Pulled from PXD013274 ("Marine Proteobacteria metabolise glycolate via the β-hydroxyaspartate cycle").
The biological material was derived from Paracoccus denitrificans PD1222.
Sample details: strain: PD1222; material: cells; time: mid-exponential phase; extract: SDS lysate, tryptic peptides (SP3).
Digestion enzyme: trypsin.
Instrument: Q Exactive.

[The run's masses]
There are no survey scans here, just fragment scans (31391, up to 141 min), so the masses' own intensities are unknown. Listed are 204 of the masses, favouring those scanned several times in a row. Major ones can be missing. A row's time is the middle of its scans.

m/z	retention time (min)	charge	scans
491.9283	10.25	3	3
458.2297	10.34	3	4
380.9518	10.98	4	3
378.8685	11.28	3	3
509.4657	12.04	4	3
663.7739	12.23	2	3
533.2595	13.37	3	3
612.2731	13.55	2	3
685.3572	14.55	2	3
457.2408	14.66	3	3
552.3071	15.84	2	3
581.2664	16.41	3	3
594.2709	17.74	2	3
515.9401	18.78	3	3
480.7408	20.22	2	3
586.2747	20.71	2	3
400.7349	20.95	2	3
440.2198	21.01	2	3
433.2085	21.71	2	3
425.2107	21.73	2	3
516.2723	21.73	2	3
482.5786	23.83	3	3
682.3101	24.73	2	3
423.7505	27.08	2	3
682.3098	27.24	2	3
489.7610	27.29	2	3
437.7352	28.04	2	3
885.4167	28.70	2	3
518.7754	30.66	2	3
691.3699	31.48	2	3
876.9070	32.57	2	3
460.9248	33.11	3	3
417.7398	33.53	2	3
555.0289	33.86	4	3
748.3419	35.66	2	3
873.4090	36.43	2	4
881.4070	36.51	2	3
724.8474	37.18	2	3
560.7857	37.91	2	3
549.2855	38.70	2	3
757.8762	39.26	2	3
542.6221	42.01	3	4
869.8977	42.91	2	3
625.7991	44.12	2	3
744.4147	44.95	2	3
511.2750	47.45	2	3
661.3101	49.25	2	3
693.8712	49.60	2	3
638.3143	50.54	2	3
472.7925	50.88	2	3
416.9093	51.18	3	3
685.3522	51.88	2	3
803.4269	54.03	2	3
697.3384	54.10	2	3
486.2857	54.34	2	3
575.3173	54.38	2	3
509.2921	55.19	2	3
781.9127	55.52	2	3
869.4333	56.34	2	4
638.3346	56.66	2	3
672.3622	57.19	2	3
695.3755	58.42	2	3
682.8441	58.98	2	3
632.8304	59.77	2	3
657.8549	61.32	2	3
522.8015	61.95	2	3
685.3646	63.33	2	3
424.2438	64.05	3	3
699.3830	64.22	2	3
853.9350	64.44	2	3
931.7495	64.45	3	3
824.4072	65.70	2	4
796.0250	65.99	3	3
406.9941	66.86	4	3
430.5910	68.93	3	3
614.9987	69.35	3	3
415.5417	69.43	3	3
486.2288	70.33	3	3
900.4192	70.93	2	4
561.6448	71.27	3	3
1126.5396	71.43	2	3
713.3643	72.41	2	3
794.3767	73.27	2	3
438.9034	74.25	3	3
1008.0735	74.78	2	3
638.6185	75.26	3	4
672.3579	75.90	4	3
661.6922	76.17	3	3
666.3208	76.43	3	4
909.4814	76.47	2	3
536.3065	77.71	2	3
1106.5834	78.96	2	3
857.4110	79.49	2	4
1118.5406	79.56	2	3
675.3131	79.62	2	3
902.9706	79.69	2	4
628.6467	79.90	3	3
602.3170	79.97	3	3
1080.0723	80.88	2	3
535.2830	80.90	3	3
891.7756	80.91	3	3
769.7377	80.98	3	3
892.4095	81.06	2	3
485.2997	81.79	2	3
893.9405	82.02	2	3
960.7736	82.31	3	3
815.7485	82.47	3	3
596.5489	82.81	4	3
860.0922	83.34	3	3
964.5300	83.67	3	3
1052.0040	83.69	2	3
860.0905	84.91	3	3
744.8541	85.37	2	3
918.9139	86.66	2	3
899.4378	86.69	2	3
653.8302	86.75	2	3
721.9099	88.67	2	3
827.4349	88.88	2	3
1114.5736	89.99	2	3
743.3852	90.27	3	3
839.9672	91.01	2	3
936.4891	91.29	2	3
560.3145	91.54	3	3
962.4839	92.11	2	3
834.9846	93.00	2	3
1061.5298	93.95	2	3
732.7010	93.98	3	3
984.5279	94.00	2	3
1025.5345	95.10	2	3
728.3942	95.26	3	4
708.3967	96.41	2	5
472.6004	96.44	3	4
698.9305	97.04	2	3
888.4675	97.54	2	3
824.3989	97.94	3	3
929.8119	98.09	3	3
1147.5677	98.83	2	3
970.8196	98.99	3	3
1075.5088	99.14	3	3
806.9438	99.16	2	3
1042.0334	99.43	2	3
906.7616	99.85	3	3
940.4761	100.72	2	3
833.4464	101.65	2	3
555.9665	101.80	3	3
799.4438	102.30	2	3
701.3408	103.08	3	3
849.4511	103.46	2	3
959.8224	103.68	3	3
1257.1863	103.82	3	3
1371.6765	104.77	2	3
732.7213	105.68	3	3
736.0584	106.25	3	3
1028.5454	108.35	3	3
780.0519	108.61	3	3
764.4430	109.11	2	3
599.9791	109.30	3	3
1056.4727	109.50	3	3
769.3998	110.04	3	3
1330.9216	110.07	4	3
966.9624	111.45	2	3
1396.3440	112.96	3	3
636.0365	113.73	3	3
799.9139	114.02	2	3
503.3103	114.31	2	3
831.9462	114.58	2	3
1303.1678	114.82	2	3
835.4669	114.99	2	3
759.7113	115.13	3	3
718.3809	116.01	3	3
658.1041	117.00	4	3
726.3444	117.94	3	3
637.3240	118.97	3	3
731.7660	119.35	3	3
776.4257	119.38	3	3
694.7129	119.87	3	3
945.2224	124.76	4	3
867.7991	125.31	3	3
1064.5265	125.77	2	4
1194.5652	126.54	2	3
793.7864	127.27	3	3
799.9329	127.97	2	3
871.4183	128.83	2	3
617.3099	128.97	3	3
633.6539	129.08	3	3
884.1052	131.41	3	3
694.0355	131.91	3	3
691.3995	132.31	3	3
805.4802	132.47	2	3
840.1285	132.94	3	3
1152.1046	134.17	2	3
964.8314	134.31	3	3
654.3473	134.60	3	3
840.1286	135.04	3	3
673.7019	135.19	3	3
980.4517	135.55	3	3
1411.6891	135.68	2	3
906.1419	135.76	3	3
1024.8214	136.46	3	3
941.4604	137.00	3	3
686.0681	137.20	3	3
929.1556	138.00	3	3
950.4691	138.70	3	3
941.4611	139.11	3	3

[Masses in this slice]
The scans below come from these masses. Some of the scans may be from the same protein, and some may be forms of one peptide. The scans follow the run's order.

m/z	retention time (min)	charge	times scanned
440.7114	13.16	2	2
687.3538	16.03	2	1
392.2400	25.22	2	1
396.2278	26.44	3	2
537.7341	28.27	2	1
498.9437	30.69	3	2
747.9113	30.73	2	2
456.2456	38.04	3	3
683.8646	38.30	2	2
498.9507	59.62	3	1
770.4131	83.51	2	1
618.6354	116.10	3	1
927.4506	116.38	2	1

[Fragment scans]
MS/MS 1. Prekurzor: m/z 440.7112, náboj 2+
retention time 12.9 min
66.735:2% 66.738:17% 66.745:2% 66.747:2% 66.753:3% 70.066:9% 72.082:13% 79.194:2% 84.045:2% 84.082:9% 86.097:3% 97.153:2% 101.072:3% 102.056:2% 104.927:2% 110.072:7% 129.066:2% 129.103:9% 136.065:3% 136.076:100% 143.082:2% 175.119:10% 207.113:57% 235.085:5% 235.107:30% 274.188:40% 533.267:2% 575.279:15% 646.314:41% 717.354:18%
Peptide call: YAAGEDVR
Est. probability: 0.99
Peak identities: 72.08 (imm V), 84.05 (imm E-H2O), 101.07 (internal AG-CO), 102.06 (imm E), 129.07 (internal AG), 136.08 (imm Y), 143.08 (internal AA), 175.12 (y1), 207.11 (a2), 235.11 (b2), 274.19 (y2), 575.28 (y5), 646.31 (y6), 717.35 (y7)

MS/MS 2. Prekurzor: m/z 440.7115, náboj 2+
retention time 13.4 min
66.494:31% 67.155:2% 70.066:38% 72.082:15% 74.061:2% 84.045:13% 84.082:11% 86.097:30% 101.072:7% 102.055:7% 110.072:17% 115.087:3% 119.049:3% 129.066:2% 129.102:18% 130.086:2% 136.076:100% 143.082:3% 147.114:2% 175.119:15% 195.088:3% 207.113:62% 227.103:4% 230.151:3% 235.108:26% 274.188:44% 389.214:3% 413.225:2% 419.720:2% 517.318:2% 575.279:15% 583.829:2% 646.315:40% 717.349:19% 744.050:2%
Same precursor as scan 1. Shared peaks include scan 1's b2, y1, y2, y5, y6 and y7.
Peptide call: YAAGEDVR
Est. probability: 0.99
Peak identities: 72.08 (imm V), 84.05 (imm E-H2O), 101.07 (internal AG-CO), 102.06 (imm E), 115.09 (internal AA-CO), 129.07 (internal AG), 136.08 (imm Y), 143.08 (internal AA), 175.12 (y1), 207.11 (a2), 235.11 (b2), 274.19 (y2), 389.21 (y3), 575.28 (y5), 646.32 (y6), 717.35 (y7)

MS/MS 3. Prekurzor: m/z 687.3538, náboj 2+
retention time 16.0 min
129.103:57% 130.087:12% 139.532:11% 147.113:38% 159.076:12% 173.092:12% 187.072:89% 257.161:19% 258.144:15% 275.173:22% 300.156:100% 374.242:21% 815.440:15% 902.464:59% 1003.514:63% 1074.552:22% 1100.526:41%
Peptide call: GELATSNAQQVQK
Est. probability: 0.99
Peak identities: 129.10 (y1-H2O), 130.09 (y1-NH3), 147.11 (y1), 159.08 (a2), 173.09 (internal AT), 187.07 (b2), 257.16 (y2-H2O), 258.14 (y2-NH3), 275.17 (y2), 300.16 (b3), 374.24 (y3), 815.44 (y7), 902.46 (y8), 1003.51 (y9), 1074.55 (y10)

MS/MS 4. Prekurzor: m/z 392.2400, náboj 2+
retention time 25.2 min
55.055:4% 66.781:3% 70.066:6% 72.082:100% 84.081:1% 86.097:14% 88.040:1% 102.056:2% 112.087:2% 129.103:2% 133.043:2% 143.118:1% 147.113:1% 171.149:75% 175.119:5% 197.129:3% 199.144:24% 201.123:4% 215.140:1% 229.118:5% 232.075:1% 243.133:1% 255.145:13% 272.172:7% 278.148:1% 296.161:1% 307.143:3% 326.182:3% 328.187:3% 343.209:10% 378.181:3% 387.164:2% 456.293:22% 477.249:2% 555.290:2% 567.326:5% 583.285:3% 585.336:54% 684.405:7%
Peptide call: VVEIAPR
Est. probability: 0.99
Peak identities: 70.07 (imm P), 72.08 (imm V), 86.10 (imm L/I), 102.06 (imm E), 112.09 (imm R-NH3), 171.15 (a2), 175.12 (y1), 199.14 (b2), 201.12 (internal VE-CO), 215.14 (internal EI-CO), 229.12 (internal VE), 243.13 (internal EI), 255.15 (y2-NH3), 272.17 (y2), 326.18 (y3-NH3), 328.19 (b3), 343.21 (y3), 456.29 (y4), 567.33 (y5-H2O), 585.34 (y5), 684.41 (y6)

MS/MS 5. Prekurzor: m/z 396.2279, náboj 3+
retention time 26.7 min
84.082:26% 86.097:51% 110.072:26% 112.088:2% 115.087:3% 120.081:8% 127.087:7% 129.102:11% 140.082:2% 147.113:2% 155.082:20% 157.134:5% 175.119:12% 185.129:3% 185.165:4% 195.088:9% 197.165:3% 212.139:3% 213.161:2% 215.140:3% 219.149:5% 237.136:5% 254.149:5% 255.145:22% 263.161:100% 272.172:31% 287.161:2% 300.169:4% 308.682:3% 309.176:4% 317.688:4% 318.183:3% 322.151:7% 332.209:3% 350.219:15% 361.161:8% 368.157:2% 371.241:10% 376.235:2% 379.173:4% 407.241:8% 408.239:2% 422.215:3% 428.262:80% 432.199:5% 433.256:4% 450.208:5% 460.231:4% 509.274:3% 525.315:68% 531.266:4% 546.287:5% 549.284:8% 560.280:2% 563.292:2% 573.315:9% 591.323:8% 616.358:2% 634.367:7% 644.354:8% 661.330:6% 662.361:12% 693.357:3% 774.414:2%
Peptide call: LVHGPSAPGVPR
Est. probability: 0.99
Peak identities: 86.10 (imm L/I), 110.07 (imm H), 112.09 (imm R-NH3), 127.09 (internal GP-CO), 155.08 (internal GP), 175.12 (y1), 185.17 (a2), 195.09 (internal HG), 213.16 (b2), 237.14 (internal VH), 254.15 (internal PGV), 255.15 (y2-NH3), 263.16 (y5 2+), 272.17 (y2), 287.16 (b6-H2O 2+), 332.21 (b3-H2O), 350.22 (b3), 371.24 (y3), 379.17 (internal HGPS), 407.24 (b4), 428.26 (y4), 509.27 (internal PSAPGV), 525.32 (y5), 573.32 (b6-H2O), 591.32 (b6), 634.37 (a7), 644.35 (b7-H2O), 662.36 (b7)

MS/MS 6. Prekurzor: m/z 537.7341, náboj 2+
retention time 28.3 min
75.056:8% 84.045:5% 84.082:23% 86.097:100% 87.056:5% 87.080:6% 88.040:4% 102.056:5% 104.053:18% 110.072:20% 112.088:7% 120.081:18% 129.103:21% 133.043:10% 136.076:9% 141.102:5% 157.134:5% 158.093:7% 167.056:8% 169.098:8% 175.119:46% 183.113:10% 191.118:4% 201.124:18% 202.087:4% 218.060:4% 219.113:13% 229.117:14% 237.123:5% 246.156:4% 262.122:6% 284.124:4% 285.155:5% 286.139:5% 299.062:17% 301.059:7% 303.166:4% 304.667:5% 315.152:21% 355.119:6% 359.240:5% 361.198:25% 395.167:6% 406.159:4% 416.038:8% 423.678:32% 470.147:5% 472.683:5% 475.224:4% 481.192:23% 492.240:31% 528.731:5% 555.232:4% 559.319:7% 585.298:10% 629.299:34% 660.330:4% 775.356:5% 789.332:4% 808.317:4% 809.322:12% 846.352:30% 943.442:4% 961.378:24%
Peptide call: LDGC[Carbamidomethyl]HMWR
Est. probability: 0.99
Peak identities: 86.10 (imm L/I), 88.04 (imm D), 104.05 (imm M), 110.07 (imm H), 112.09 (imm R-NH3), 133.04 (imm C(cam)), 158.09 (y1-NH3), 175.12 (y1), 201.12 (a2), 218.06 (internal GC[Carbamidomethyl]), 229.12 (b2), 286.14 (b3), 315.15 (y4 2+), 355.12 (internal GC[Carbamidomethyl]H), 361.20 (y2), 395.17 (y5 2+), 423.68 (y6 2+), 470.15 (internal DGC[Carbamidomethyl]H), 472.68 (y7-NH3 2+), 481.19 (y7 2+), 492.24 (y3), 528.73 (precursor-H2O 2+), 629.30 (y4), 789.33 (y5), 846.35 (y6), 961.38 (y7)

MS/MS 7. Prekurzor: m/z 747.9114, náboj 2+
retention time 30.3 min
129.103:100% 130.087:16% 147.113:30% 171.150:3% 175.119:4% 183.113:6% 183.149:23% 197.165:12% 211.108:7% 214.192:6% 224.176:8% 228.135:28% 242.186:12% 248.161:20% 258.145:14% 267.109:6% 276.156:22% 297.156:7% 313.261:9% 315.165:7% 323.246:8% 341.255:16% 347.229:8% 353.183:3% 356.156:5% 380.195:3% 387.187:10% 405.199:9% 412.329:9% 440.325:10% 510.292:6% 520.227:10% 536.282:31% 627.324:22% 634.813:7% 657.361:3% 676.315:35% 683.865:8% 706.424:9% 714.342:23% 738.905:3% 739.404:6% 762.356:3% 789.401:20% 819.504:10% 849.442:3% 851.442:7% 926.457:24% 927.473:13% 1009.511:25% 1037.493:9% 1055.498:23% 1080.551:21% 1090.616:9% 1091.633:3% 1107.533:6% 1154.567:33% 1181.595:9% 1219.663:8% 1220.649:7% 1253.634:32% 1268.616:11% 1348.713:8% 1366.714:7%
Peptide call: KIVVEHLGVDEEK
Est. probability: 0.99
Peak identities: 129.10 (y1-H2O), 130.09 (y1-NH3), 147.11 (y1), 214.19 (a2), 224.18 (b2-H2O), 242.19 (b2), 258.15 (y2-H2O), 267.11 (internal EH), 276.16 (y2), 313.26 (a3), 323.25 (b3-H2O), 341.26 (b3), 380.20 (internal EHL), 387.19 (y3-H2O), 405.20 (y3), 412.33 (a4), 440.33 (b4), 520.23 (y4), 627.32 (y11 2+), 676.32 (y6), 683.87 (y12 2+), 706.42 (b6), 738.91 (precursor-H2O 2+), 739.40 (precursor-NH3 2+), 789.40 (y7), 819.50 (b7), 926.46 (y8), 1037.49 (y9-H2O), 1055.50 (y9), 1090.62 (b10), 1154.57 (y10), 1219.66 (b11), 1253.63 (y11), 1348.71 (b12), 1366.71 (y12)
Likely also present: LNSTAGTGHFYVTK (2+, m/z 748.38): 228.14 (b2), 248.16 (y2), 315.17 (b3), 347.23 (y3), 510.29 (y4), 657.36 (y5), 851.44 (y7), 1009.51 (y9), 1080.55 (y10), 1181.60 (y11)

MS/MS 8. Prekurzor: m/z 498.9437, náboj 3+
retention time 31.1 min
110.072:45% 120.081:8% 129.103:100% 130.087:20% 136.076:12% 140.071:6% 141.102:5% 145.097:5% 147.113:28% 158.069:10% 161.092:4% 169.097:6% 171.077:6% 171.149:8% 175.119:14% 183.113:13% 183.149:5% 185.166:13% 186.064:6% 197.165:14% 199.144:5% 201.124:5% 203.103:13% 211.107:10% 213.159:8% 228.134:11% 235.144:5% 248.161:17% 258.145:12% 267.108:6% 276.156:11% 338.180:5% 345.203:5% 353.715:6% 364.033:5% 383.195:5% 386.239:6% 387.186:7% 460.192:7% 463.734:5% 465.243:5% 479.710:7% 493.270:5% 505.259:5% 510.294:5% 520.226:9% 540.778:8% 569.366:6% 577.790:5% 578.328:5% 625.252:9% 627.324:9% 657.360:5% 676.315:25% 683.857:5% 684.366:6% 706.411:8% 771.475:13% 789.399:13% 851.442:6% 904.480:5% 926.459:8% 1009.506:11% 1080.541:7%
The same neutral mass as scan 7, in a different charge state. The peaks in common include that scan's y1, y2, y4, y6, y7, y8 and y11 2+.
Peptide call: KIVVEHLGVDEEK
Est. probability: 0.99
Peak identities: 110.07 (imm H), 129.10 (y1-H2O), 130.09 (y1-NH3), 147.11 (y1), 203.10 (y3 2+), 258.15 (y2-H2O), 276.16 (y2), 345.20 (b6-NH3 2+), 353.72 (b6 2+), 387.19 (y3-H2O), 463.73 (y8 2+), 465.24 (internal VVEH), 493.27 (precursor-NH3 3+), 520.23 (y4), 569.37 (b5), 577.79 (y10 2+), 627.32 (y11 2+), 676.32 (y6), 789.40 (y7), 926.46 (y8)

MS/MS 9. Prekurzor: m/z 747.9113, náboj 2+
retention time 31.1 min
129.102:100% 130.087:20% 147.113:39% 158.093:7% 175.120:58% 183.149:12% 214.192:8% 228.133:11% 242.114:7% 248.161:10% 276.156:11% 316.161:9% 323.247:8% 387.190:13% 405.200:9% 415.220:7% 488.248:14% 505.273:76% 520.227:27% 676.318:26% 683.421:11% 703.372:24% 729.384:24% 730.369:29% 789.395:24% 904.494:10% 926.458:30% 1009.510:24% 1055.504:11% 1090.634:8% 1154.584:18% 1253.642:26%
Same precursor as scan 7. The peaks in common include that scan's y2, y3, y4, y6, y7, y8, y9 and y11.
Peptide call: KIVVEHLGVDEEK
Est. probability: 0.99
Peak identities: 129.10 (y1-H2O), 130.09 (y1-NH3), 147.11 (y1), 214.19 (a2), 276.16 (y2), 323.25 (b3-H2O), 387.19 (y3-H2O), 405.20 (y3), 520.23 (y4), 676.32 (y6), 789.40 (y7), 926.46 (y8), 1055.50 (y9), 1090.63 (b10), 1253.64 (y11)

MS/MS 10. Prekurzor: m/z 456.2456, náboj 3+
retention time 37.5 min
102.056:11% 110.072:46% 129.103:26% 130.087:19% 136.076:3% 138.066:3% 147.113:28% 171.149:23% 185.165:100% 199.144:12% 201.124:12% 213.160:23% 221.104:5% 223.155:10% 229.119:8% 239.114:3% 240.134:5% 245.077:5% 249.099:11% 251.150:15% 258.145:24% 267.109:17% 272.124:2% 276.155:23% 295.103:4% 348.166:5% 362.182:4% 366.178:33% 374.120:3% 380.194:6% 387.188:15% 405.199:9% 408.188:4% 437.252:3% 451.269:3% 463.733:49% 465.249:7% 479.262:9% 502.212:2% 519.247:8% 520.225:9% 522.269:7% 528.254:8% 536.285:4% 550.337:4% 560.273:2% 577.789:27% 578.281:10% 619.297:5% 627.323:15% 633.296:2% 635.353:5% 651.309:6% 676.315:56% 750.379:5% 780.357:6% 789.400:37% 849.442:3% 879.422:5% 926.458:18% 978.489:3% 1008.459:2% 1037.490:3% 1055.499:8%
Against scan 9, the neutral mass is about 128.09 Da lighter. Shared peaks include scan 9's y1, y2, y3, y4, y6, y7, y8 and y9.
Peptide call: IVVEHLGVDEEK
Est. probability: 0.99
Peak identities: 102.06 (imm E), 110.07 (imm H), 129.10 (y1-H2O), 130.09 (y1-NH3), 147.11 (y1), 171.15 (internal VV-CO), 185.17 (a2), 199.14 (internal VV), 201.12 (internal VE-CO), 213.16 (b2), 223.16 (internal HL-CO), 229.12 (internal VE), 239.11 (internal EH-CO), 245.08 (internal DE), 249.10 (internal EH-H2O), 251.15 (internal HL), 258.15 (y2-H2O), 267.11 (internal EH), 272.12 (internal GVD), 276.16 (y2), 348.17 (internal VEH-H2O), 362.18 (internal EHL-H2O), 366.18 (internal VEH), 374.12 (internal DEE), 380.19 (internal EHL), 387.19 (y3-H2O), 405.20 (y3), 463.73 (y8 2+), 465.25 (internal VVEH), 479.26 (internal VEHL), 502.21 (y4-H2O), 519.25 (y9-H2O 2+), 520.23 (y4), 528.25 (y9 2+), 577.79 (y10 2+), 619.30 (y5), 627.32 (y11 2+), 676.32 (y6), 789.40 (y7), 926.46 (y8), 1037.49 (y9-H2O), 1055.50 (y9)

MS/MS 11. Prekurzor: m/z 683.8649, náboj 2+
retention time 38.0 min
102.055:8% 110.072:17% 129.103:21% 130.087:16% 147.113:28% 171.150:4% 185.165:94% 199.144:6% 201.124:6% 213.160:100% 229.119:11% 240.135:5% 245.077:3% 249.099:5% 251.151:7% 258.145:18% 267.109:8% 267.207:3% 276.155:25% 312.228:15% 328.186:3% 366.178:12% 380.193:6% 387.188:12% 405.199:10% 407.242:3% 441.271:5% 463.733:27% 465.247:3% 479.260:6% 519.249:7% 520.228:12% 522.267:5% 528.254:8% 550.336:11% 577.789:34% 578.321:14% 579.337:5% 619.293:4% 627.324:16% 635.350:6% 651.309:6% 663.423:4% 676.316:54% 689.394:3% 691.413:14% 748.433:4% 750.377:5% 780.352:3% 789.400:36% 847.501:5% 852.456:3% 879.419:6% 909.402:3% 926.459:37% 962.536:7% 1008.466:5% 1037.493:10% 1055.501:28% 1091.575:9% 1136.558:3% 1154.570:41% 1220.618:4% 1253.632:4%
The same neutral mass as scan 10, in a different charge state and at about the same time. Shared peaks include that scan's y6, y7, y8, y8 2+, y9, y9 2+, y10 2+ and y11 2+.
Peptide call: IVVEHLGVDEEK
Est. probability: 0.99
Peak identities: 102.06 (imm E), 110.07 (imm H), 129.10 (y1-H2O), 130.09 (y1-NH3), 147.11 (y1), 171.15 (internal VV-CO), 185.17 (a2), 199.14 (internal VV), 201.12 (internal VE-CO), 213.16 (b2), 229.12 (internal VE), 245.08 (internal DE), 249.10 (internal EH-H2O), 251.15 (internal HL), 258.15 (y2-H2O), 267.11 (internal EH), 276.16 (y2), 312.23 (b3), 328.19 (internal VVE), 366.18 (internal VEH), 380.19 (internal EHL), 387.19 (y3-H2O), 405.20 (y3), 407.24 (internal HLGV), 441.27 (b4), 463.73 (y8 2+), 465.25 (internal VVEH), 479.26 (internal VEHL), 519.25 (y9-H2O 2+), 520.23 (y4), 528.25 (y9 2+), 577.79 (y10 2+), 619.29 (y5), 627.32 (y11 2+), 663.42 (a6), 676.32 (y6), 691.41 (b6), 748.43 (b7), 789.40 (y7), 847.50 (b8), 926.46 (y8), 962.54 (b9), 1037.49 (y9-H2O), 1055.50 (y9), 1091.58 (b10), 1136.56 (y10-H2O), 1154.57 (y10), 1220.62 (b11), 1253.63 (y11)

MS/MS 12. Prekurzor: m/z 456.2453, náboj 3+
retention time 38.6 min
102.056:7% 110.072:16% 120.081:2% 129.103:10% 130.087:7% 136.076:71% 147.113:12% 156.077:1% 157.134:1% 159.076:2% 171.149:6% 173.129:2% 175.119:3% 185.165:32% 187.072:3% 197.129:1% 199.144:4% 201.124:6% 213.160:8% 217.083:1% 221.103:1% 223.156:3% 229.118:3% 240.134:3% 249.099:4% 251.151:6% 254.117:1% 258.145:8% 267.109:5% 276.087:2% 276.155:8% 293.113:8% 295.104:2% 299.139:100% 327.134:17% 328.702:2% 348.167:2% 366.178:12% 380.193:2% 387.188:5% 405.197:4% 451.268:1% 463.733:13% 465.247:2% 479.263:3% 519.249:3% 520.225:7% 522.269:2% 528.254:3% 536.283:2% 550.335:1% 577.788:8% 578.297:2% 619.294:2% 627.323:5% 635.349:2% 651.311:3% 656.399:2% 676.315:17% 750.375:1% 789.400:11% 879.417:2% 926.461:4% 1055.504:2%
Same precursor as scan 10. Recurring here: that scan's y6, y7, y8, y8 2+, y9, y9 2+, y10 2+ and y11 2+.
Peptide call: IVVEHLGVDEEK
Est. probability: 0.99
Peak identities: 102.06 (imm E), 110.07 (imm H), 129.10 (y1-H2O), 130.09 (y1-NH3), 147.11 (y1), 185.17 (a2), 213.16 (b2), 258.15 (y2-H2O), 276.16 (y2), 348.17 (internal VEH-H2O), 366.18 (internal VEH), 380.19 (internal EHL), 387.19 (y3-H2O), 405.20 (y3), 463.73 (y8 2+), 465.25 (internal VVEH), 479.26 (internal VEHL), 519.25 (y9-H2O 2+), 520.23 (y4), 528.25 (y9 2+), 577.79 (y10 2+), 619.29 (y5), 627.32 (y11 2+), 676.32 (y6), 789.40 (y7), 926.46 (y8), 1055.50 (y9)

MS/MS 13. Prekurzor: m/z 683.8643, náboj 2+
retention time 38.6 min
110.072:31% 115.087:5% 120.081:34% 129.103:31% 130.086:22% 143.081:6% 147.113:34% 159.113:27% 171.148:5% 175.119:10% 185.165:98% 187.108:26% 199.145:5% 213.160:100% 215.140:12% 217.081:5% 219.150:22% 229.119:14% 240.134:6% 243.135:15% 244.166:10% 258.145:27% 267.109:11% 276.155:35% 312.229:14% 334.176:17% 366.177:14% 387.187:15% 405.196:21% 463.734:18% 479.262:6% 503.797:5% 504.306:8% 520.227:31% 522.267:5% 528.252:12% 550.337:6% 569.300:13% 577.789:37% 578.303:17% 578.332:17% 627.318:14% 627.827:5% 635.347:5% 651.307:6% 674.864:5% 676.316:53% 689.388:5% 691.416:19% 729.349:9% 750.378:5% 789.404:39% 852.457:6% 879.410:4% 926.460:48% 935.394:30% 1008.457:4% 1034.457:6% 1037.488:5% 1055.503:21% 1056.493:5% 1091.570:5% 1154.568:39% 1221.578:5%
Same neutral mass as scan 12, in a different charge state and at about the same time. Shared peaks include that scan's y6, y7, y8, y8 2+, y9, y9 2+, y10 2+ and y11 2+.
Peptide call: IVVEHLGVDEEK
Est. probability: 0.99
Peak identities: 110.07 (imm H), 129.10 (y1-H2O), 130.09 (y1-NH3), 147.11 (y1), 171.15 (internal VV-CO), 185.17 (a2), 199.15 (internal VV), 213.16 (b2), 229.12 (internal VE), 258.15 (y2-H2O), 267.11 (internal EH), 276.16 (y2), 312.23 (b3), 366.18 (internal VEH), 387.19 (y3-H2O), 405.20 (y3), 463.73 (y8 2+), 479.26 (internal VEHL), 520.23 (y4), 528.25 (y9 2+), 550.34 (a5), 577.79 (y10 2+), 578.33 (b5), 627.32 (y11 2+), 674.86 (precursor-H2O 2+), 676.32 (y6), 691.42 (b6), 789.40 (y7), 926.46 (y8), 1037.49 (y9-H2O), 1055.50 (y9), 1091.57 (b10), 1154.57 (y10)

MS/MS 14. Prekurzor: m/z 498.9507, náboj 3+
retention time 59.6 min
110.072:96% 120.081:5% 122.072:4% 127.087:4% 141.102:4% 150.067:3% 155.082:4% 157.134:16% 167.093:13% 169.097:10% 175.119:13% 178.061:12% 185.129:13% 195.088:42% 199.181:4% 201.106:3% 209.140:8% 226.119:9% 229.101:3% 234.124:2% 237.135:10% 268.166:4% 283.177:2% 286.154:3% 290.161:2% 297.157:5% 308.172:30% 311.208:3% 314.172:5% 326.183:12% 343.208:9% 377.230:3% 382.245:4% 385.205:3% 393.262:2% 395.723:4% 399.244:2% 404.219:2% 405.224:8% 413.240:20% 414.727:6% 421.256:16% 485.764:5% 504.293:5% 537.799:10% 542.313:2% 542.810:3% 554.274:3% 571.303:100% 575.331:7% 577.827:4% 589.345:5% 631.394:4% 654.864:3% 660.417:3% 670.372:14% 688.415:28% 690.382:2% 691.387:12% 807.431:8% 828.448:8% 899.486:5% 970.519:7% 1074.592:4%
Peptide call: GHLIPAVHVPMPAR
Est. probability: 0.99
Peak identities: 110.07 (imm H), 141.10 (internal PA-CO), 167.09 (a2), 169.10 (internal PA), 175.12 (y1), 195.09 (b2), 201.11 (internal PM-CO), 209.14 (internal VH-CO), 229.10 (internal PM), 237.14 (internal VH), 268.17 (internal PAV), 286.15 (y5 2+), 290.16 (b3-H2O), 308.17 (b3), 326.18 (y3-NH3), 343.21 (y3), 393.26 (a4), 404.22 (y7 2+), 405.22 (internal PAVH), 413.24 (b8 2+), 421.26 (b4), 504.29 (internal PAVHV), 537.80 (y10 2+), 554.27 (y5-NH3), 571.30 (y5), 589.35 (b6), 660.42 (a7), 670.37 (y6), 688.42 (b7), 807.43 (y7), 1074.59 (y10)
Likely also present: LAGPAIAAHGGAFLAR (3+, m/z 498.28): 185.13 (b2), 691.39 (y7), 828.45 (y8), 899.49 (y9), 970.52 (y10)

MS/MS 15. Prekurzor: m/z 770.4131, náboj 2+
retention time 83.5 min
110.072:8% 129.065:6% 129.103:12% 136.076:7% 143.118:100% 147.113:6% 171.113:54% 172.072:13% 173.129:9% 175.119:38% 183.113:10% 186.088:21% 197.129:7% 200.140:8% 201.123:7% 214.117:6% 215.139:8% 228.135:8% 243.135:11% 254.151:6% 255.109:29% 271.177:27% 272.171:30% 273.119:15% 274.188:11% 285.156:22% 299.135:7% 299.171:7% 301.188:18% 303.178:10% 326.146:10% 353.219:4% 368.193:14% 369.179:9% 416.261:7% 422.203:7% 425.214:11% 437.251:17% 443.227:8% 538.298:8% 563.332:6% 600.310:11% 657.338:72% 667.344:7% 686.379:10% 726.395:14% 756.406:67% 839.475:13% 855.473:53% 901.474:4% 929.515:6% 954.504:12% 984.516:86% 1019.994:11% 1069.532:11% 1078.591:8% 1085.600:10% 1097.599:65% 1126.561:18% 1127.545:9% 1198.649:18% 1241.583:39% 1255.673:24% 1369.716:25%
Peptide call: AVNGTLEVVGYYVR
Est. probability: 0.99
Peak identities: 136.08 (imm Y), 143.12 (a2), 171.11 (b2), 172.07 (internal NG), 175.12 (y1), 197.13 (internal TL-H2O), 214.12 (internal VN), 215.14 (internal TL), 243.14 (internal LE), 255.11 (internal NGT-H2O), 273.12 (internal NGT), 274.19 (y2), 285.16 (b3), 425.21 (b5-H2O), 437.25 (y3), 443.23 (b5), 538.30 (b6-H2O), 600.31 (y4), 657.34 (y5), 667.34 (b7-H2O), 756.41 (y6), 855.47 (y7), 984.52 (y8), 1097.60 (y9), 1198.65 (y10), 1255.67 (y11), 1369.72 (y12)

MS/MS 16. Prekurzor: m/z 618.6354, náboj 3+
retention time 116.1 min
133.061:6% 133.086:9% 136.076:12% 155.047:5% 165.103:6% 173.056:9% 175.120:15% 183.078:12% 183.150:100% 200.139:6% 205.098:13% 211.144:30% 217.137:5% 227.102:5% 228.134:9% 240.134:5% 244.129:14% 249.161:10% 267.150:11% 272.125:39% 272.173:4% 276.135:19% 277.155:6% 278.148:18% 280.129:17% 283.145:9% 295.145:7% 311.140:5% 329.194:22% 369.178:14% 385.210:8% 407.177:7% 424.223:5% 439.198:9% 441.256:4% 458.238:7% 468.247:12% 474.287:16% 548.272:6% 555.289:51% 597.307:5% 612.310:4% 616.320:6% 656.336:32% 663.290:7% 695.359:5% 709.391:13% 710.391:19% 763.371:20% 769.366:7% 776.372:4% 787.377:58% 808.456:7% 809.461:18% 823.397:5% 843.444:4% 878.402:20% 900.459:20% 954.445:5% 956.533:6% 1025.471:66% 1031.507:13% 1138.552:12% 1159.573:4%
Peptide call: DGVLYFQMIMTPEGPR
Est. probability: 0.99
Peak identities: 136.08 (imm Y), 155.05 (b2-H2O), 165.10 (y3 2+), 173.06 (b2), 175.12 (y1), 244.13 (a3), 272.13 (b3), 272.17 (y2), 278.15 (y5 2+), 329.19 (y3), 385.21 (b4), 407.18 (internal FQM), 424.22 (internal LYF), 439.20 (internal YFQ), 458.24 (y4), 548.27 (b5), 555.29 (y5), 656.34 (y6), 769.37 (y7-H2O), 787.38 (y7), 823.40 (b7), 900.46 (y8), 954.45 (b8), 1031.51 (y9), 1159.57 (y10)

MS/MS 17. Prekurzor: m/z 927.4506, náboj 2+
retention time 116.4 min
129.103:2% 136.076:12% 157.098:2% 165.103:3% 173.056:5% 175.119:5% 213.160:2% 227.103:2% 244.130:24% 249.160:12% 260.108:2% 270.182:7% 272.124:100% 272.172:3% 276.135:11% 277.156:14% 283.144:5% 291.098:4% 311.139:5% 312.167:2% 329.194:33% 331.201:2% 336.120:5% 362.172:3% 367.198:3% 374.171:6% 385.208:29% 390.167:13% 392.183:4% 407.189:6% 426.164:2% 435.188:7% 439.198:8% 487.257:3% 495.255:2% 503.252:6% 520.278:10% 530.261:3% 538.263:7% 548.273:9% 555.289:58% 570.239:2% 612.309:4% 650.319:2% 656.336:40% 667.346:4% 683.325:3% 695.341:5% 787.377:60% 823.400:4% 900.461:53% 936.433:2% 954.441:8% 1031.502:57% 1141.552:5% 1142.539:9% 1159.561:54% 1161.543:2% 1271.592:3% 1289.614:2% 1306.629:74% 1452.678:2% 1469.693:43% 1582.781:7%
Same neutral mass as scan 16, in a different charge state and at about the same time. Recurring here: that scan's y2, y3, y5, y6, y7, y8, y9 and y10.
Peptide call: DGVLYFQMIMTPEGPR
Est. probability: 0.99
Peak identities: 129.10 (internal GV-CO), 136.08 (imm Y), 157.10 (internal GV), 173.06 (b2), 175.12 (y1), 213.16 (internal VL), 227.10 (internal PE), 244.13 (a3), 249.16 (internal LY-CO), 260.11 (internal QM), 270.18 (internal GVL), 272.12 (b3), 272.17 (y2), 276.14 (internal FQ), 277.16 (internal LY), 283.14 (internal YF-CO), 311.14 (internal YF), 312.17 (y3-NH3), 329.19 (y3), 367.20 (b4-H2O), 385.21 (b4), 439.20 (internal YFQ), 520.28 (a5), 530.26 (b5-H2O), 538.26 (y5-NH3), 548.27 (b5), 555.29 (y5), 570.24 (internal YFQM), 656.34 (y6), 667.35 (a6), 695.34 (b6), 787.38 (y7), 823.40 (b7), 900.46 (y8), 936.43 (b8-H2O), 954.44 (b8), 1031.50 (y9), 1141.55 (y10-H2O), 1142.54 (y10-NH3), 1159.56 (y10), 1289.61 (y11-NH3), 1306.63 (y11), 1452.68 (y12-NH3), 1469.69 (y12), 1582.78 (y13)

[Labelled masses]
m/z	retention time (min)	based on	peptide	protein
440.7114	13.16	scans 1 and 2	YAAGEDVR	ATP-dependent carboxylate-amine ligase domain protein, ATP-grasp (A1B7X8)
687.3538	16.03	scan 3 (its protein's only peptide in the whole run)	GELATSNAQQVQK	3-keto-5-aminohexanoate cleavage protein (A1AZ89) (rests on one peptide)
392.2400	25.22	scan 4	VVEIAPR	ATP-dependent carboxylate-amine ligase domain protein, ATP-grasp (A1B7X8)
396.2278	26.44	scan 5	LVHGPSAPGVPR	ATP-dependent carboxylate-amine ligase domain protein, ATP-grasp (A1B7X8)
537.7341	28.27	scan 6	LDGC[Carbamidomethyl]HMWR	ATP-dependent carboxylate-amine ligase domain protein, ATP-grasp (A1B7X8)
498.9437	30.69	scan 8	KIVVEHLGVDEEK	acpP
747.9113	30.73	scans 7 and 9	KIVVEHLGVDEEK	acpP
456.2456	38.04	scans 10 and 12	IVVEHLGVDEEK	acpP
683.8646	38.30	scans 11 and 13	IVVEHLGVDEEK	acpP
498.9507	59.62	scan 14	GHLIPAVHVPMPAR	ATP-dependent carboxylate-amine ligase domain protein, ATP-grasp (A1B7X8)
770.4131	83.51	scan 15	AVNGTLEVVGYYVR	ATP-dependent carboxylate-amine ligase domain protein, ATP-grasp (A1B7X8)
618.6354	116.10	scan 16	DGVLYFQMIMTPEGPR	ATP-dependent carboxylate-amine ligase domain protein, ATP-grasp (A1B7X8)
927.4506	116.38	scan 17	DGVLYFQMIMTPEGPR	ATP-dependent carboxylate-amine ligase domain protein, ATP-grasp (A1B7X8)

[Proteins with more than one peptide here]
- Scans 1, 2, 4, 5, 6, 14, 15, 16 and 17: 7 peptides of ATP-dependent carboxylate-amine ligase domain protein, ATP-grasp (Pden_3552, A1B7X8). These scans cover residues 208-233, 251-281 and 349-370 of its 373 residues.
- Scans 7, 8, 9, 10, 11, 12 and 13: 2 peptides of Acyl carrier protein (acpP, A1B2X1). These scans cover residues 10-22 of its 77 residues.